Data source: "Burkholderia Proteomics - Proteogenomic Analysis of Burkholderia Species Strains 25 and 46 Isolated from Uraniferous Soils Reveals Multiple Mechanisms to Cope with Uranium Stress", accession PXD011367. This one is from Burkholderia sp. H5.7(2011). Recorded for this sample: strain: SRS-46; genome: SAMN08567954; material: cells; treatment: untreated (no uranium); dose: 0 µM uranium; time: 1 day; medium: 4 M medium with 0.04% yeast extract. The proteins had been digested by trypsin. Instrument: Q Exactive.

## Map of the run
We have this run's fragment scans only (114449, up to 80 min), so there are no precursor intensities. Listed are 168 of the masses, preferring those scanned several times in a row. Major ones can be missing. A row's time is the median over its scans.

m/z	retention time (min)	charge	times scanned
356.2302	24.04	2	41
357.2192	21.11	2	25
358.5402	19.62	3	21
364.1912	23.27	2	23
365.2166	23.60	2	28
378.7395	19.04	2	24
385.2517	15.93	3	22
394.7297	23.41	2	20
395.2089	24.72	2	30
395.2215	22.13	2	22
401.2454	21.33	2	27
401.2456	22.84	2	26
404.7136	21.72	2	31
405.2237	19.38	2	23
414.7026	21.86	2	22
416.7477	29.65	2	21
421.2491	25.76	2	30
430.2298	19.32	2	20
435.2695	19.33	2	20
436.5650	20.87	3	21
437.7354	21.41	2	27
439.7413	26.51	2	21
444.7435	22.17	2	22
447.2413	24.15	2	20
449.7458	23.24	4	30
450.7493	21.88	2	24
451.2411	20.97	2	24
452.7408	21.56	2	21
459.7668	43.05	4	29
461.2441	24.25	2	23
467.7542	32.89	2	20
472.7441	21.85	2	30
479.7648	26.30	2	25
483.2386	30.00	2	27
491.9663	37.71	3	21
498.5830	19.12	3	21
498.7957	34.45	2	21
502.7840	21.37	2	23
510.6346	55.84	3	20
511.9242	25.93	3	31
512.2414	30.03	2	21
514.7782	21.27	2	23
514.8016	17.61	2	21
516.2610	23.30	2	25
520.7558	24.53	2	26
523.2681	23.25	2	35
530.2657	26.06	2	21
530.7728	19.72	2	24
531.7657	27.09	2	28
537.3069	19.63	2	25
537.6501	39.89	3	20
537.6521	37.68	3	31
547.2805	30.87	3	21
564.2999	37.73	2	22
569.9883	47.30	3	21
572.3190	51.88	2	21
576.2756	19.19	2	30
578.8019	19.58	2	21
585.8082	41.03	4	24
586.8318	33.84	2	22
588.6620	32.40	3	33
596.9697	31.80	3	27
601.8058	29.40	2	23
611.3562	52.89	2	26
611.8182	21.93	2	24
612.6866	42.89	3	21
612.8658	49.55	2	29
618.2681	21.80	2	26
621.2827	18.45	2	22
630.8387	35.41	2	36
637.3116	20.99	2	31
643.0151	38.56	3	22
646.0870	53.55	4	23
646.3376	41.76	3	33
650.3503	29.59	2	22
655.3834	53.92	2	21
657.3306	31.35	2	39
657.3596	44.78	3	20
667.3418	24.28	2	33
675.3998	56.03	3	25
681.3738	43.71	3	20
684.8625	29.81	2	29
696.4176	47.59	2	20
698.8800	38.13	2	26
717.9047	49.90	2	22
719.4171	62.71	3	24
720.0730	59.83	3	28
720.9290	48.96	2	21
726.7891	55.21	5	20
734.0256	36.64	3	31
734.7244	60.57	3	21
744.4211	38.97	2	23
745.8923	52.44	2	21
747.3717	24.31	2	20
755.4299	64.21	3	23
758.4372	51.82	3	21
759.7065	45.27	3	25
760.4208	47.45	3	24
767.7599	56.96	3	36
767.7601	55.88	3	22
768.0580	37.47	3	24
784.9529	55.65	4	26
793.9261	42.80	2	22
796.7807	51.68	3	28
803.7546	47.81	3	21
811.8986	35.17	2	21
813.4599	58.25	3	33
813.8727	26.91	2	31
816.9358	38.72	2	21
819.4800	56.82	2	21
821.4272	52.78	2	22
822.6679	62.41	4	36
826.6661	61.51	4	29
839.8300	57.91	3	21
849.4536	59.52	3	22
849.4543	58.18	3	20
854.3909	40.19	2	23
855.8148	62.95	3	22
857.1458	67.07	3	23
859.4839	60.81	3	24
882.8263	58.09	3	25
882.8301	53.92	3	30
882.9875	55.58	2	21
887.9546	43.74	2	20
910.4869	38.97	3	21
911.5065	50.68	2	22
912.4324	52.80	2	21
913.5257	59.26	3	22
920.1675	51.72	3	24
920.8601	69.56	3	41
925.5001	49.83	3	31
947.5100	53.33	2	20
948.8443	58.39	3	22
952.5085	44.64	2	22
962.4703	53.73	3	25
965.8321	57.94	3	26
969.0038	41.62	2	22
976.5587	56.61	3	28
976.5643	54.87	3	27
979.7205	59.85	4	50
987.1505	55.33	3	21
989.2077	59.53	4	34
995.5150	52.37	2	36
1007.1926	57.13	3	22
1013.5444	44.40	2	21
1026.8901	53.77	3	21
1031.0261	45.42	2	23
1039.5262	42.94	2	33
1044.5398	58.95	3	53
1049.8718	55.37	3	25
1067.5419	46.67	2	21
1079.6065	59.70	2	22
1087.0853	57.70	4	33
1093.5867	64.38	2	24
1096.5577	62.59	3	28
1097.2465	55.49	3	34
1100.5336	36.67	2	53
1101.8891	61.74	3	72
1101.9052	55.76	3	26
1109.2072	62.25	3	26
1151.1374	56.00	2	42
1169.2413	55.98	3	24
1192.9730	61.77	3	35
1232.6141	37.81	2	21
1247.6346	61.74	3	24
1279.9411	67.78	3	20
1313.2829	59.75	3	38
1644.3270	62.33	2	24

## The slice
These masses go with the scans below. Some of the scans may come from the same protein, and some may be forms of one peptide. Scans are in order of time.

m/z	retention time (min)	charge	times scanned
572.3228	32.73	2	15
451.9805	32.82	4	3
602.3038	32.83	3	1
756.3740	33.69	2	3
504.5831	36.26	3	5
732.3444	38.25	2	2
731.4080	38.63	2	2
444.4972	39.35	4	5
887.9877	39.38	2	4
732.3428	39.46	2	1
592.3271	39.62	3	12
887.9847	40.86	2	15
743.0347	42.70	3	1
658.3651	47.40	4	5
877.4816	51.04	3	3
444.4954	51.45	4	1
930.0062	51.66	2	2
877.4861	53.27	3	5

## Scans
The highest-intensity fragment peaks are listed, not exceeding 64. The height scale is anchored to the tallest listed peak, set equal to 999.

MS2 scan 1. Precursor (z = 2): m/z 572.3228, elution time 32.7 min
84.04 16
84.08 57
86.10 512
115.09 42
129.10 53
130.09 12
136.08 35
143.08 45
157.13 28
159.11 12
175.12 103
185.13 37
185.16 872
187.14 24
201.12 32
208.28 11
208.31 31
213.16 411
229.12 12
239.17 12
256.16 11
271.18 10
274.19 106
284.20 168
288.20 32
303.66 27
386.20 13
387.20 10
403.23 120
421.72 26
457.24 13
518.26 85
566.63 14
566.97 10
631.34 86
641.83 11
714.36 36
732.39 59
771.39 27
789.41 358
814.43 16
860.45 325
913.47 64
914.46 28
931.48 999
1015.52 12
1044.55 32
Identified fragments:
  175.12 y1 +R
  274.19 y2 +V
  403.23 y3 +E
  518.26 y4 +D
  631.34 y5 +L
  860.45 y8 +TGA
  931.48 y9 +A
  213.16 b2 +VI
  284.20 b3 +A
  386.20 y3-NH3
  421.72 y8-H2O^2
  913.47 y9-H2O
  914.46 y9-NH3
  457.24 y9-H2O^2
  185.16 a2
  157.13 internal-IA-CO
  185.13 internal-IA
  201.12 internal-LD-CO
  229.12 internal-LD
  84.04 immonium E-H2O
  86.10 immonium L/I
Candidate peptides:
#1 VIATGALDEVR - high
Protein: Amidohydrolase (VL15_13325, A0A0J5WU24, Burkholderia cepacia)

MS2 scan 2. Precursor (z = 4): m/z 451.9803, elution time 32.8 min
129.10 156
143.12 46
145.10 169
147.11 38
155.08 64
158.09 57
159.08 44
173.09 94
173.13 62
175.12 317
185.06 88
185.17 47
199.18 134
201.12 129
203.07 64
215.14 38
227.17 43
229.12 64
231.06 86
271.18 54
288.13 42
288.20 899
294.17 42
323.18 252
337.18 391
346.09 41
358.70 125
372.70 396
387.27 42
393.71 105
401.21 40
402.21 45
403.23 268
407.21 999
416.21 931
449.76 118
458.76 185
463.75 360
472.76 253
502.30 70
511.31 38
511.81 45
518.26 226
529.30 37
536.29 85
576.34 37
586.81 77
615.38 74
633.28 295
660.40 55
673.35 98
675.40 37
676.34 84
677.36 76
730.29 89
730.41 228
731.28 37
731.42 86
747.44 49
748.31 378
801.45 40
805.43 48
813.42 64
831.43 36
Identified fragments:
  175.12 y1 +R
  288.20 y2 +L
  403.23 y3 +D
  518.26 y4 +D
  633.28 y5 +D
  748.31 y6 +D
  294.17 b2 +HR
  536.29 b4 +LE
  673.35 b5 +H
  337.18 b5^2
  372.70 b6^2 +A
  831.43 b7 +S
  416.21 b7^2
  472.76 b8^2 +L
  529.30 b9^2 +L
  586.81 b10^2 +D
  158.09 y1-NH3
  271.18 y2-NH3
  731.28 y6-NH3
  813.42 b7-H2O
  407.21 b7-H2O^2
  463.75 b8-H2O^2
  159.08 internal-AS
  173.13 internal-SL-CO
  199.18 internal-LL-CO
  201.12 internal-SL
  203.07 internal-DD-CO
  227.17 internal-LL
  229.12 internal-LD
  231.06 internal-DD
  346.09 internal-DDD
Candidate peptides:
#1 HRLEHASLLDDDDLR - high
Protein: Amidohydrolase (VL15_13325, A0A0J5WU24, Burkholderia cepacia)
Likely also present: TADLDVLR (2+, m/z 451.75): b2 173.09, y3 387.27, y5 615.38, y6 730.41, y7 801.45

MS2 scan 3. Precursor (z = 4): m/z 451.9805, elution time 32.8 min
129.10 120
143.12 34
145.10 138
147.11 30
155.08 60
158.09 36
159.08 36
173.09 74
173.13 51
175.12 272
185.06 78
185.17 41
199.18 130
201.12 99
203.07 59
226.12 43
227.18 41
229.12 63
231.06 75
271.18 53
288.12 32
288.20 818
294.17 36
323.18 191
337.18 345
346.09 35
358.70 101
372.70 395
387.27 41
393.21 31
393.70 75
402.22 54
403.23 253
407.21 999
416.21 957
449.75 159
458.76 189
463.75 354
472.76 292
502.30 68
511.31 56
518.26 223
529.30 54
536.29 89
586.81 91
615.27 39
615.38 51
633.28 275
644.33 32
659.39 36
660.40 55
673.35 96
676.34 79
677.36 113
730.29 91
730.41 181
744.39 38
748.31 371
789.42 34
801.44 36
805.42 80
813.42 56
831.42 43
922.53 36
The same precursor as scan 2 and at about the same time. The peaks in common include that scan's b9^2, b10^2, y1, y2, y3, y4, y5 and y6.
Identified fragments:
  175.12 y1 +R
  288.20 y2 +L
  403.23 y3 +D
  518.26 y4 +D
  633.28 y5 +D
  748.31 y6 +D
  294.17 b2 +HR
  536.29 b4 +LE
  673.35 b5 +H
  337.18 b5^2
  744.39 b6 +A
  372.70 b6^2
  831.42 b7 +S
  416.21 b7^2
  472.76 b8^2 +L
  529.30 b9^2 +L
  586.81 b10^2 +D
  644.33 b11^2 +D
  158.09 y1-NH3
  271.18 y2-NH3
  615.27 y5-H2O
  813.42 b7-H2O
  407.21 b7-H2O^2
  463.75 b8-H2O^2
  159.08 internal-AS
  173.13 internal-SL-CO
  199.18 internal-LL-CO
  201.12 internal-SL
  203.07 internal-DD-CO
  227.18 internal-LL
  229.12 internal-LD
  231.06 internal-DD
  346.09 internal-DDD
Candidate peptides:
#1 HRLEHASLLDDDDLR - high
Protein: Amidohydrolase (VL15_13325, A0A0J5WU24, Burkholderia cepacia)
Likely also present: TADLDVLR (2+, m/z 451.75): b2 173.09, b3 288.12, y3 387.27, y4 502.30, y5 615.38, y6 730.41, y7 801.44

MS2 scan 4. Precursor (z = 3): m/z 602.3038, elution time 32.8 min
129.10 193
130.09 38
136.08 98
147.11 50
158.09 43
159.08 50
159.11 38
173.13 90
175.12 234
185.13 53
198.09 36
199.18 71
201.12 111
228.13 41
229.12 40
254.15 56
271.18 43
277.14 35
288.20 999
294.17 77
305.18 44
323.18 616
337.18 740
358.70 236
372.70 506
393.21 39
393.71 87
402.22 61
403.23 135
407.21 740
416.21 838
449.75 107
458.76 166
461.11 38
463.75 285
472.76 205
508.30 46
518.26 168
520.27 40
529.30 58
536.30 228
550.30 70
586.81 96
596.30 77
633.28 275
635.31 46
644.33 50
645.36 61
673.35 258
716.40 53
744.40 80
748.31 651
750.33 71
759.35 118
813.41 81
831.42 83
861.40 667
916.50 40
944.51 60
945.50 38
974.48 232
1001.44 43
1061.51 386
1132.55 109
The same neutral mass as scan 2, at another charge and at about the same time. Recurring here: scan 2's b9^2, b10^2, y1, y2, y3, y4, y5 and y6.
Identified fragments:
  175.12 y1 +R
  288.20 y2 +L
  403.23 y3 +D
  518.26 y4 +D
  633.28 y5 +D
  748.31 y6 +D
  861.40 y7 +L
  974.48 y8 +L
  1061.51 y9 +S
  1132.55 y10 +A
  635.31 y11^2 +H
  294.17 b2 +HR
  536.30 b4 +LE
  673.35 b5 +H
  337.18 b5^2
  744.40 b6 +A
  372.70 b6^2
  831.42 b7 +S
  416.21 b7^2
  944.51 b8 +L
  472.76 b8^2
  529.30 b9^2 +L
  586.81 b10^2 +D
  644.33 b11^2 +D
  759.35 b13^2 +DD
  158.09 y1-NH3
  271.18 y2-NH3
  277.14 b2-NH3
  813.41 b7-H2O
  407.21 b7-H2O^2
  463.75 b8-H2O^2
  508.30 a4
  645.36 a5
  716.40 a6
  596.30 precursor-H2O^3
  159.08 internal-AS
  173.13 internal-SL-CO
  201.12 internal-SL
  229.12 internal-LD
  461.11 internal-DDDD
Candidate peptides:
#1 HRLEHASLLDDDDLR - high
Protein: Amidohydrolase (VL15_13325, A0A0J5WU24, Burkholderia cepacia)

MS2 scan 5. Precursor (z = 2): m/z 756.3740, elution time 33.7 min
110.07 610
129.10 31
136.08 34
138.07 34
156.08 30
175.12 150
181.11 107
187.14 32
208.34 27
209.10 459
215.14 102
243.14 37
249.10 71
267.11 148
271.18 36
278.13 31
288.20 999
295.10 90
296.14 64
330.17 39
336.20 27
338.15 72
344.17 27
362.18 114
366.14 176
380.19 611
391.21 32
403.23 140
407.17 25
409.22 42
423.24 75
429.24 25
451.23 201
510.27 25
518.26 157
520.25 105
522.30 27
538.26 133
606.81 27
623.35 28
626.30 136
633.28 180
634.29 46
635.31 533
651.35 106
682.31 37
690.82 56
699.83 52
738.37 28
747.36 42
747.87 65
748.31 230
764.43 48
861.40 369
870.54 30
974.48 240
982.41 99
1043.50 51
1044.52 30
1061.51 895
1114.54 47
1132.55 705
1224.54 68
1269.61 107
Relative to scan 4, this peptide measures about 293.16 Da lighter. Recurring here: scan 4's y3, y4, y6, y7, y8, y9, y10 and y11^2. Shifted by that mass: scan 4's b4 to 243.14 (b2 here), b5 to 380.19 (b3 here), b6 to 451.23 (b4 here), b7 to 538.26 (b5 here), b8 to 651.35 (b6 here).
Identified fragments:
  175.12 y1 +R
  288.20 y2 +L
  403.23 y3 +D
  518.26 y4 +D
  748.31 y6 +DD
  861.40 y7 +L
  974.48 y8 +L
  1061.51 y9 +S
  1132.55 y10 +A
  1269.61 y11 +H
  635.31 y11^2
  699.83 y12^2 +E
  243.14 b2 +LE
  380.19 b3 +H
  451.23 b4 +A
  538.26 b5 +S
  651.35 b6 +L
  764.43 b7 +L
  1224.54 b11
  271.18 y2-NH3
  1043.50 y9-H2O
  1114.54 y10-H2O
  626.30 y11-H2O^2
  690.82 y12-H2O^2
  362.18 b3-H2O
  520.25 b5-H2O
  215.14 a2
  423.24 a4
  510.27 a5
  623.35 a6
  747.36 precursor-H2O^2
  181.11 internal-HA-CO
  209.10 internal-HA
  249.10 internal-EH-H2O
  267.11 internal-EH
  278.13 internal-HAS-H2O
  296.14 internal-HAS
  338.15 internal-EHA
  409.22 internal-HASL
  429.24 internal-SLLD
  110.07 immonium H
  747.87 precursor-H2O^2 13C
Candidate peptides:
#1 LEHASLLDDDDLR - high
Protein: Amidohydrolase (VL15_13325, A0A0J5WU24, Burkholderia cepacia)

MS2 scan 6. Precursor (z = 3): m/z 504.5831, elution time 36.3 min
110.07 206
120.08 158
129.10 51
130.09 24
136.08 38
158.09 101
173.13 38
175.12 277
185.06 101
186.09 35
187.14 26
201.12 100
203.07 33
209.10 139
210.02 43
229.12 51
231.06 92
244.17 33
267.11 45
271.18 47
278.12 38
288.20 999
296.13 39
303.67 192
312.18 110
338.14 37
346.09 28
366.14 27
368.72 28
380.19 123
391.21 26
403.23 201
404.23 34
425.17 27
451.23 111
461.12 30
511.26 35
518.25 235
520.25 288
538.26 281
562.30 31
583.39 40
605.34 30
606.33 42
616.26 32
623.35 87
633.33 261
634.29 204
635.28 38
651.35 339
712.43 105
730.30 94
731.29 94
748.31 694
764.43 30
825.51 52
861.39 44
Same neutral mass as scan 5, in a different charge state, but 3 min later. Shared peaks include that scan's b6, b7, y1, y2, y3, y4, y6 and y7.
Identified fragments:
  175.12 y1 +R
  288.20 y2 +L
  403.23 y3 +D
  518.25 y4 +D
  748.31 y6 +DD
  861.39 y7 +L
  380.19 b3 +LEH
  451.23 b4 +A
  538.26 b5 +S
  651.35 b6 +L
  764.43 b7 +L
  158.09 y1-NH3
  271.18 y2-NH3
  616.26 y5-NH3
  730.30 y6-H2O
  520.25 b5-H2O
  633.33 b6-H2O
  623.35 a6
  173.13 internal-SL-CO
  201.12 internal-SL
  203.07 internal-DD-CO
  209.10 internal-HA
  229.12 internal-LD
  231.06 internal-DD
  267.11 internal-EH
  278.12 internal-HAS-H2O
  296.13 internal-HAS
  338.14 internal-EHA
  346.09 internal-DDD
  461.12 internal-DDDD
  110.07 immonium H
Candidate peptides:
#1 LEHASLLDDDDLR - high
Protein: Amidohydrolase (VL15_13325, A0A0J5WU24, Burkholderia cepacia)

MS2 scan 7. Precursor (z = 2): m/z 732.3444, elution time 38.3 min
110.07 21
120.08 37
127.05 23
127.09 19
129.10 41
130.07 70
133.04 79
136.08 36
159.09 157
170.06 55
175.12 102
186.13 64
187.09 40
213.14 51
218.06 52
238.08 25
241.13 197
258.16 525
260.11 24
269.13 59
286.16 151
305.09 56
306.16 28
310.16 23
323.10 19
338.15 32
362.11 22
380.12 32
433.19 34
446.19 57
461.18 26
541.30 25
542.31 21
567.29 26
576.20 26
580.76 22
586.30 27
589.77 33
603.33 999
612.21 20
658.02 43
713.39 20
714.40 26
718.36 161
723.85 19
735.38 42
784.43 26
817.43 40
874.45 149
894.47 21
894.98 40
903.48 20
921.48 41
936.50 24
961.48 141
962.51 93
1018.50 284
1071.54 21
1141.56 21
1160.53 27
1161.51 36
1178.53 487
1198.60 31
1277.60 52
Identified fragments:
  175.12 y1 +R
  306.16 y2 +M
  603.33 y5 +PSL
  718.36 y6 +D
  817.43 y7 +V
  874.45 y8 +G
  961.48 y9 +S
  1018.50 y10 +G
  1178.53 y11 +C[Carbamidomethyl]
  589.77 y11^2
  1277.60 y12 +V
  286.16 b2 +WV
  446.19 b3 +C[Carbamidomethyl]
  586.30 y5-NH3
  1160.53 y11-H2O
  1161.51 y11-NH3
  580.76 y11-H2O^2
  258.16 a2
  218.06 internal-C[Carbamidomethyl]G
  260.11 internal-VC[Carbamidomethyl]
  305.09 internal-C[Carbamidomethyl]GS
  362.11 internal-C[Carbamidomethyl]GSG
  133.04 immonium C(cam)
  159.09 immonium W
Candidate peptides:
#1 WVC[Carbamidomethyl]GSGVDPSLMR - high
Protein: Amidohydrolase (VL15_13325, A0A0J5WU24, Burkholderia cepacia)

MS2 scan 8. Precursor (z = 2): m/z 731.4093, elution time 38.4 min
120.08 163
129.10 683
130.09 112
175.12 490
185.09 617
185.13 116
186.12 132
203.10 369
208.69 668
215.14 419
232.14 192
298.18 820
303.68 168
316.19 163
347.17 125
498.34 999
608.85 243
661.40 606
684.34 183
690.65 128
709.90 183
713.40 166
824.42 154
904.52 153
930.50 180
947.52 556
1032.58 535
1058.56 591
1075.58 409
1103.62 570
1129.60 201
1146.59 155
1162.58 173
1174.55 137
Identified fragments: nothing assigned
Candidate peptides: no confident match

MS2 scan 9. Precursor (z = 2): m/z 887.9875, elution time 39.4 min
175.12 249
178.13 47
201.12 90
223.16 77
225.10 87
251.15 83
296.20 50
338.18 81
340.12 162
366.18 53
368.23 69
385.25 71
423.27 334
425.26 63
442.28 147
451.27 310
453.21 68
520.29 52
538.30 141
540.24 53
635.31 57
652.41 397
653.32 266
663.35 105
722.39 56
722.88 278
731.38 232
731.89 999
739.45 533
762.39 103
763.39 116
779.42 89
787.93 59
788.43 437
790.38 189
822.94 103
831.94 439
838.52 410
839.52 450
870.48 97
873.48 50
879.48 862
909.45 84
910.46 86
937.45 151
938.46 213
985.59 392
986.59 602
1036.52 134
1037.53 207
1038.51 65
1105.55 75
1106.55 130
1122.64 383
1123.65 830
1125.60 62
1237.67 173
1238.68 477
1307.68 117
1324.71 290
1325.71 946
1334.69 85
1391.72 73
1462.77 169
Identified fragments: nothing assigned
Candidate peptides: unidentified

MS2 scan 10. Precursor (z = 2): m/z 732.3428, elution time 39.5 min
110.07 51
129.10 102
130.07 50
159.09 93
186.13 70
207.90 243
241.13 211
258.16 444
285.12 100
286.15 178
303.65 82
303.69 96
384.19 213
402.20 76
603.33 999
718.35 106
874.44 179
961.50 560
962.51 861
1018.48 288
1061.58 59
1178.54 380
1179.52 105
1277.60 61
Same precursor as scan 7. Shared peaks include that scan's b2, y5, y6, y8, y10, y11 and y12.
Identified fragments:
  603.33 y5
  718.35 y6 +D
  874.44 y8 +GV
  1018.48 y10 +GS
  1178.54 y11 +C[Carbamidomethyl]
  1277.60 y12 +V
  286.15 b2 +WV
  258.16 a2
  159.09 immonium W
Candidate peptides:
#1 WVC[Carbamidomethyl]GSGVDPSLMR - high
Protein: Amidohydrolase (VL15_13325, A0A0J5WU24, Burkholderia cepacia)

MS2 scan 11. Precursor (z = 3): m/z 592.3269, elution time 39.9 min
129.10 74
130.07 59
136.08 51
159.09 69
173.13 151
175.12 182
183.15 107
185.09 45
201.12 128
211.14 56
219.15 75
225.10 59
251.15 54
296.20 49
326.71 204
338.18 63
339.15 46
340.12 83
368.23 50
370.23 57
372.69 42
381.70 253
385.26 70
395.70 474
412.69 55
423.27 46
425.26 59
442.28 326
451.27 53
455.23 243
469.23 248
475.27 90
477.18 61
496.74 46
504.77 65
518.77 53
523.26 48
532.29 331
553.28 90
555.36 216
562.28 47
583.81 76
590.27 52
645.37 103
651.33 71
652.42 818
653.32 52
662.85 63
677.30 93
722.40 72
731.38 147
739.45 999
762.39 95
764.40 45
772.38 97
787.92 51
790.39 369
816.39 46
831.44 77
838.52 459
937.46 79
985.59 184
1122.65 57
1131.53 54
Identified fragments: nothing assigned
Candidate peptides: no peptide assigned

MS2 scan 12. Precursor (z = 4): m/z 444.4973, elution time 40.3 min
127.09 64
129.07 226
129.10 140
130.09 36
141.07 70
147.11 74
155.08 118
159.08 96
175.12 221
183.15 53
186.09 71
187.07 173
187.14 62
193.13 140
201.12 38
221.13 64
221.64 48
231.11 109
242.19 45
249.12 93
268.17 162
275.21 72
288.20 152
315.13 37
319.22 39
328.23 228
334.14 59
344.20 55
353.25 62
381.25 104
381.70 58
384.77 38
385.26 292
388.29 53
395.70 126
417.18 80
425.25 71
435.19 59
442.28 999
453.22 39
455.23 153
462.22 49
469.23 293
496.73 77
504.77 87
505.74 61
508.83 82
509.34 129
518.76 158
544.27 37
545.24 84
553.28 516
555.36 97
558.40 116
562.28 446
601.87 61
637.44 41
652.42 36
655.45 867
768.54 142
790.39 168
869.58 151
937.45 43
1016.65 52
Identified fragments: nothing assigned
Candidate peptides: unidentified

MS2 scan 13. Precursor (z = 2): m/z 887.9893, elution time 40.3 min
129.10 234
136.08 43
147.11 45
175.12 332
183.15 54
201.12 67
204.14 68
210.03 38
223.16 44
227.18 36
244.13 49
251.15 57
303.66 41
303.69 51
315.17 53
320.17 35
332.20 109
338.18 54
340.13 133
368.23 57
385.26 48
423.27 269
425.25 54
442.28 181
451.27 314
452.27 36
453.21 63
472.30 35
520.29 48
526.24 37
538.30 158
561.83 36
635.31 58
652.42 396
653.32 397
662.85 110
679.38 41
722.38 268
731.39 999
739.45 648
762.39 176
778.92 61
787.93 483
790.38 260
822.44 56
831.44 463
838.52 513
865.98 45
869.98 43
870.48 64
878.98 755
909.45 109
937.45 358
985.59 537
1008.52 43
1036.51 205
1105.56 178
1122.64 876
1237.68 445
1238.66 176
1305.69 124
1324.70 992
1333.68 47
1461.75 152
Identified fragments: nothing assigned
Candidate peptides: no peptide assigned

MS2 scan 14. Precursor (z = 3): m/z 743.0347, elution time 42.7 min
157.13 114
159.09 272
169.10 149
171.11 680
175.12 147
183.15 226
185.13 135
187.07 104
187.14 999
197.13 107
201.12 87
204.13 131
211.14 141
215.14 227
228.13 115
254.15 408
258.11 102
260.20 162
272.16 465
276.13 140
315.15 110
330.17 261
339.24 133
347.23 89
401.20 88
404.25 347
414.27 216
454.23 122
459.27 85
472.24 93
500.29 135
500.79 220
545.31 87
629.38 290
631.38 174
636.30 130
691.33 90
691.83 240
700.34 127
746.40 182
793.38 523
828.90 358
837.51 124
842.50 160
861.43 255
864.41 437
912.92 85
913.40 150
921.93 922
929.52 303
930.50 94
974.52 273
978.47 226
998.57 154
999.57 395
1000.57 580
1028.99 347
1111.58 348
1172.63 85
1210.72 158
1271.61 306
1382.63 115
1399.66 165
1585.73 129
Identified fragments:
  260.20 y2 +LK
  347.23 y3 +S
  404.25 y4 +G
  631.38 y6 +QV
  746.40 y7 +D
  861.43 y8 +D
  974.52 y9 +L
  1111.58 y10 +H
  1271.61 y11 +C[Carbamidomethyl]
  636.30 y11^2
  1399.66 y12 +Q
  700.34 y12^2
  1585.73 y13 +W
  793.38 y13^2
  828.90 y14^2 +A
  864.41 y15^2 +A
  921.93 y16^2 +D
  978.47 y17^2 +I
  1028.99 y18^2 +T
  171.11 b2 +AV
  272.16 b3 +T
  1382.63 y12-NH3
  691.33 y12-H2O^2
  691.83 y12-NH3^2
  912.92 y16-H2O^2
  913.40 y16-NH3^2
  254.15 b3-H2O
  187.07 internal-DA
  187.14 internal-TI-CO
  197.13 internal-TI-H2O
  201.12 internal-VT
  215.14 internal-TI
  228.13 internal-QV
  258.11 internal-DAA
  315.15 internal-WQ
  330.17 internal-TID
  401.20 internal-TIDA
  159.09 immonium W
Candidate peptides:
#1 AVTIDAAWQC[Carbamidomethyl]HLDDQVGSLK - high
Protein: Amidohydrolase (VL15_13325, A0A0J5WU24, Burkholderia cepacia)

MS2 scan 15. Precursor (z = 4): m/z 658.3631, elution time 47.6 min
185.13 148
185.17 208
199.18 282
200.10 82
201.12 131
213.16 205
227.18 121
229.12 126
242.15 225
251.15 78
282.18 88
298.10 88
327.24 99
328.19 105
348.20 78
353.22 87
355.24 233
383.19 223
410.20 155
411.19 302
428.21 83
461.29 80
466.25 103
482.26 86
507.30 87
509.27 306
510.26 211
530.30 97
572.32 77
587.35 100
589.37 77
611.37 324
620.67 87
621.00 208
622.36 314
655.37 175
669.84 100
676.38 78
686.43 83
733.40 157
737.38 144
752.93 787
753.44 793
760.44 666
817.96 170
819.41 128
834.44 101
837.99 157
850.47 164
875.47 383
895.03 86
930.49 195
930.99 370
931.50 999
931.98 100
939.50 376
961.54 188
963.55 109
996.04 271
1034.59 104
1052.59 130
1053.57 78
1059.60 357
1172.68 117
Identified fragments:
  676.38 y5
  733.40 y6 +G
  834.44 y7 +T
  931.50 y8 +P
  466.25 y8^2
  200.10 b2 +QA
  428.21 b4 +DL
  753.44 b7 +VIL
  850.47 b15^2
  298.10 b3-NH3
  410.20 b4-H2O
  411.19 b4-NH3
  509.27 b5-H2O
  510.26 b5-NH3
  622.36 b6-H2O
  328.19 internal-DLV
  348.20 internal-PLH
  355.24 internal-ILQ
Candidate peptides:
#1 QADLVILQQDPLHVEPTGPYQLR - fairly high
Protein: Amidohydrolase (VL15_13325, A0A0J5WU24, Burkholderia cepacia)

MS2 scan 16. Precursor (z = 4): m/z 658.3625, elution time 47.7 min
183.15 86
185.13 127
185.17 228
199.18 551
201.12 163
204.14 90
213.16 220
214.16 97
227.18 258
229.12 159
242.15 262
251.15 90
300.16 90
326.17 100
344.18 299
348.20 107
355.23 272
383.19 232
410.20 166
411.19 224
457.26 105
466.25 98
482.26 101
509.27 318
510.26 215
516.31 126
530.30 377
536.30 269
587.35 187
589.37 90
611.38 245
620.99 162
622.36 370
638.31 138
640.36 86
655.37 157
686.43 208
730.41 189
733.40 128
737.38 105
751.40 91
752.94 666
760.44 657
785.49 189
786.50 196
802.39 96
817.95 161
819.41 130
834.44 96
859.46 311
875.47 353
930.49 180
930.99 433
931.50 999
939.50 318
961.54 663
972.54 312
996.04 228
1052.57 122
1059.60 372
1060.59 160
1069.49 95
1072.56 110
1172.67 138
Same precursor as scan 15 and at about the same time. Shared peaks include scan 15's y6, y7, y8 and y8^2.
Identified fragments:
  733.40 y6
  834.44 y7 +T
  931.50 y8 +P
  466.25 y8^2
  939.50 y16^2
  1052.57 y18^2 +IL
  640.36 b6
  410.20 b4-H2O
  411.19 b4-NH3
  509.27 b5-H2O
  510.26 b5-NH3
  622.36 b6-H2O
  300.16 internal-ADL
  326.17 internal-DPL
  348.20 internal-PLH
  355.23 internal-ILQ
Candidate peptides:
#1 QADLVILQQDPLHVEPTGPYQLR - fairly high
Protein: Amidohydrolase (VL15_13325, A0A0J5WU24, Burkholderia cepacia)

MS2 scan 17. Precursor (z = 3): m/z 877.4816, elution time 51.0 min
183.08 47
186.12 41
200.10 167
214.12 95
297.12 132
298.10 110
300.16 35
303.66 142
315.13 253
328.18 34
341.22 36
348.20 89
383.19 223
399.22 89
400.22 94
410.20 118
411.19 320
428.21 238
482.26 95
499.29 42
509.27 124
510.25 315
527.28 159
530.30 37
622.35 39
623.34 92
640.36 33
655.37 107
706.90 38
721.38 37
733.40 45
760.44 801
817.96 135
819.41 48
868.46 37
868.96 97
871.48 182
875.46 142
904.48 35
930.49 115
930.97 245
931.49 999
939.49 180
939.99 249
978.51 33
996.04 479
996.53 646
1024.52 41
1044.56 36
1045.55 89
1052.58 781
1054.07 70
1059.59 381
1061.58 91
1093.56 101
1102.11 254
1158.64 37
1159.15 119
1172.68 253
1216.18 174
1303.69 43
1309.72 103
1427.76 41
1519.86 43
The same neutral mass as scan 15, at another charge, but 3 min later. Recurring here: that scan's b2, b4, y6 and y8.
Identified fragments:
  733.40 y6
  931.49 y8 +PT
  875.46 y15^2
  939.49 y16^2 +Q
  996.04 y17^2 +L
  1052.58 y18^2 +I
  1102.11 y19^2 +V
  1158.64 y20^2 +L
  200.10 b2 +QA
  315.13 b3 +D
  428.21 b4 +L
  527.28 b5 +V
  640.36 b6 +I
  930.49 y16-H2O^2
  930.97 y16-NH3^2
  183.08 b2-NH3
  297.12 b3-H2O
  298.10 b3-NH3
  410.20 b4-H2O
  411.19 b4-NH3
  509.27 b5-H2O
  510.25 b5-NH3
  622.35 b6-H2O
  623.34 b6-NH3
  400.22 a4
  499.29 a5
  871.48 precursor-H2O^3
  348.20 internal-PLH
  399.22 internal-ADLV
  939.99 y16^2 13C
  996.53 y17^2 13C
Candidate peptides:
#1 QADLVILQQDPLHVEPTGPYQLR - fairly high
Protein: Amidohydrolase (VL15_13325, A0A0J5WU24, Burkholderia cepacia)

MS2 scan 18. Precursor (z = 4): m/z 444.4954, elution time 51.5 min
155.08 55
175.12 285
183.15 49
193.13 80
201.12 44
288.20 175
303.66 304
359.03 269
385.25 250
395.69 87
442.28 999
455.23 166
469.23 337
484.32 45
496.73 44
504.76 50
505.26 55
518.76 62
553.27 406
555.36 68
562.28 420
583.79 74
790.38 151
Identified fragments: nothing assigned
Candidate peptides: not identified

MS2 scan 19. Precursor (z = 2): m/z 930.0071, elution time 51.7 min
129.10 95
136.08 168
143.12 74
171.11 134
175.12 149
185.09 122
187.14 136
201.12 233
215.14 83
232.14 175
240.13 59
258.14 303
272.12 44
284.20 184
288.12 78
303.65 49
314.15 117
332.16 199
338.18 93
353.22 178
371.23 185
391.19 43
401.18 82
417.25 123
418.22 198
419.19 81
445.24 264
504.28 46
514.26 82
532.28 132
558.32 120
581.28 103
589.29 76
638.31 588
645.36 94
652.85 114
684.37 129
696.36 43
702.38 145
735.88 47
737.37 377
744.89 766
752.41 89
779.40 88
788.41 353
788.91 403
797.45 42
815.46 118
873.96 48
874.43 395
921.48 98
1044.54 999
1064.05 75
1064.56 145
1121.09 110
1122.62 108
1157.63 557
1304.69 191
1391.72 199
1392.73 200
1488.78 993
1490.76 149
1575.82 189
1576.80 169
Identified fragments:
  175.12 y1 +R
  232.14 y2 +G
  418.22 y3 +W
  581.28 y4 +Y
  638.31 y5 +G
  737.37 y6 +V
  874.43 y7 +H
  1044.54 y9 +IG
  1157.63 y10 +L
  1304.69 y11 +F
  652.85 y11^2
  1391.72 y12 +S
  696.36 y12^2
  1488.78 y13 +P
  744.89 y13^2
  1575.82 y14 +S
  788.41 y14^2
  171.11 b2 +LG
  284.20 b3 +I
  371.23 b4 +S
  702.38 b7 +PSF
  815.46 b8 +L
  1122.62 b11 +IGH
  514.26 y9-NH3^2
  735.88 y13-H2O^2
  779.40 y14-H2O^2
  353.22 b4-H2O
  684.37 b7-H2O
  797.45 b8-H2O
  143.12 a2
  921.48 precursor-NH3^2
  185.09 internal-SP
  201.12 internal-IS
  240.13 internal-GIS-H2O
  258.14 internal-GIS
  272.12 internal-SPS
  314.15 internal-PSF-H2O
  332.16 internal-PSF
  419.19 internal-SPSF
  445.24 internal-PSFL
  136.08 immonium Y
  788.91 y14^2 13C
  1392.73 y12 13C
Candidate peptides:
#1 LGISPSFLIGHVGYWGR - high
Protein: a variant or close relative of Amidohydrolase (VL15_13325, A0A0J5WU24, Burkholderia cepacia)

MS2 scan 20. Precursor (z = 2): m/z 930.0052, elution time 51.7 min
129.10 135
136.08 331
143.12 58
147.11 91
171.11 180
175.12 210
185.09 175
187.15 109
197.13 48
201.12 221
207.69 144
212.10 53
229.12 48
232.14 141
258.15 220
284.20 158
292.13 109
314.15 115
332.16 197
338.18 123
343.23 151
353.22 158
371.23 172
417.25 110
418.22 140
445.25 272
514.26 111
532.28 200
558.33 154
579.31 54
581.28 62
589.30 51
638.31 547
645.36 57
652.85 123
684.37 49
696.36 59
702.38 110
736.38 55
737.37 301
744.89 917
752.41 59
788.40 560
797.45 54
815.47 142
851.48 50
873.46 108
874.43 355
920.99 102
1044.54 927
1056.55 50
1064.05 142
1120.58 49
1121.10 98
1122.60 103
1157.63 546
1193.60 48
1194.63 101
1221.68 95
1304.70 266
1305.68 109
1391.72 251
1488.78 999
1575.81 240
Same precursor as scan 19 and at about the same time. The peaks in common include scan 19's y11, y11^2, y12, y12^2, y13, y13^2, y14 and y14^2.
Identified fragments:
  175.12 y1 +R
  232.14 y2 +G
  418.22 y3 +W
  581.28 y4 +Y
  638.31 y5 +G
  737.37 y6 +V
  874.43 y7 +H
  1044.54 y9 +IG
  1157.63 y10 +L
  579.31 y10^2
  1304.70 y11 +F
  652.85 y11^2
  1391.72 y12 +S
  696.36 y12^2
  1488.78 y13 +P
  744.89 y13^2
  1575.81 y14 +S
  788.40 y14^2
  873.46 y16^2 +GI
  171.11 b2 +LG
  284.20 b3 +I
  371.23 b4 +S
  702.38 b7 +PSF
  815.47 b8 +L
  514.26 y9-NH3^2
  736.38 y13-NH3^2
  353.22 b4-H2O
  684.37 b7-H2O
  797.45 b8-H2O
  143.12 a2
  343.23 a4
  920.99 precursor-H2O^2
  185.09 internal-SP
  201.12 internal-IS
  258.15 internal-GIS
  314.15 internal-PSF-H2O
  332.16 internal-PSF
  445.25 internal-PSFL
  558.33 internal-PSFLI
  136.08 immonium Y
Candidate peptides:
#1 LGISPSFLIGHVGYWGR - high
Protein: a variant or close relative of Amidohydrolase (VL15_13325, A0A0J5WU24, Burkholderia cepacia)

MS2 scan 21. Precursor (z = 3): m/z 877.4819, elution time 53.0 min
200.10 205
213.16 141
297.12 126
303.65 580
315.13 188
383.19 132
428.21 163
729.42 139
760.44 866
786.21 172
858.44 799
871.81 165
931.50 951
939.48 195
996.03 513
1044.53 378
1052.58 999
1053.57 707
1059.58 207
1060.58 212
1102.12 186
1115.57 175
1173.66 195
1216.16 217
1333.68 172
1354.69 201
The same neutral mass as scan 15, at another charge, but 5 min later. Shared peaks include scan 15's b2, b4 and y8.
Identified fragments:
  931.50 y8
  939.48 y16^2
  996.03 y17^2 +L
  1052.58 y18^2 +I
  1216.16 y21^2 +DLV
  200.10 b2 +QA
  315.13 b3 +D
  428.21 b4 +L
  297.12 b3-H2O
  871.81 precursor-NH3^3
Candidate peptides:
#1 QADLVILQQDPLHVEPTGPYQLR - fairly high
Protein: Amidohydrolase (VL15_13325, A0A0J5WU24, Burkholderia cepacia)

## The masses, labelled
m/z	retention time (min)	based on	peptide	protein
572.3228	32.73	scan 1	VIATGALDEVR	Amidohydrolase (A0A0J5WU24)
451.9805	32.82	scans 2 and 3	HRLEHASLLDDDDLR	Amidohydrolase (A0A0J5WU24)
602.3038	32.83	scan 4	HRLEHASLLDDDDLR	Amidohydrolase (A0A0J5WU24)
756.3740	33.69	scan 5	LEHASLLDDDDLR	Amidohydrolase (A0A0J5WU24)
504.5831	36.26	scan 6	LEHASLLDDDDLR	Amidohydrolase (A0A0J5WU24)
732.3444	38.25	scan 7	WVC[Carbamidomethyl]GSGVDPSLMR	Amidohydrolase (A0A0J5WU24)
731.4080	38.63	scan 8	no label	-
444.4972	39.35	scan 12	no label	-
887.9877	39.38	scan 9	no label	-
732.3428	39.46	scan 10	WVC[Carbamidomethyl]GSGVDPSLMR	Amidohydrolase (A0A0J5WU24)
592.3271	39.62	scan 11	no label	-
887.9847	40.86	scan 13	no label	-
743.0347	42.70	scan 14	AVTIDAAWQC[Carbamidomethyl]HLDDQVGSLK	Amidohydrolase (A0A0J5WU24)
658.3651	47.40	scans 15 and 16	QADLVILQQDPLHVEPTGPYQLR	Amidohydrolase (A0A0J5WU24)
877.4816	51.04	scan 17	QADLVILQQDPLHVEPTGPYQLR	Amidohydrolase (A0A0J5WU24)
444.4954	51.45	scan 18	no label	-
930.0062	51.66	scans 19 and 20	LGISPSFLIGHVGYWGR	a variant or close relative of Amidohydrolase (A0A0J5WU24)
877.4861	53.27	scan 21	QADLVILQQDPLHVEPTGPYQLR	Amidohydrolase (A0A0J5WU24)

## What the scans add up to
- Scans 1, 2, 3, 4, 5, 6, 7, 10, 14, 15, 16, 17, 19, 20 and 21: 7 peptides of Amidohydrolase (VL15_13325, A0A0J5WU24, Burkholderia cepacia) or of its close relatives.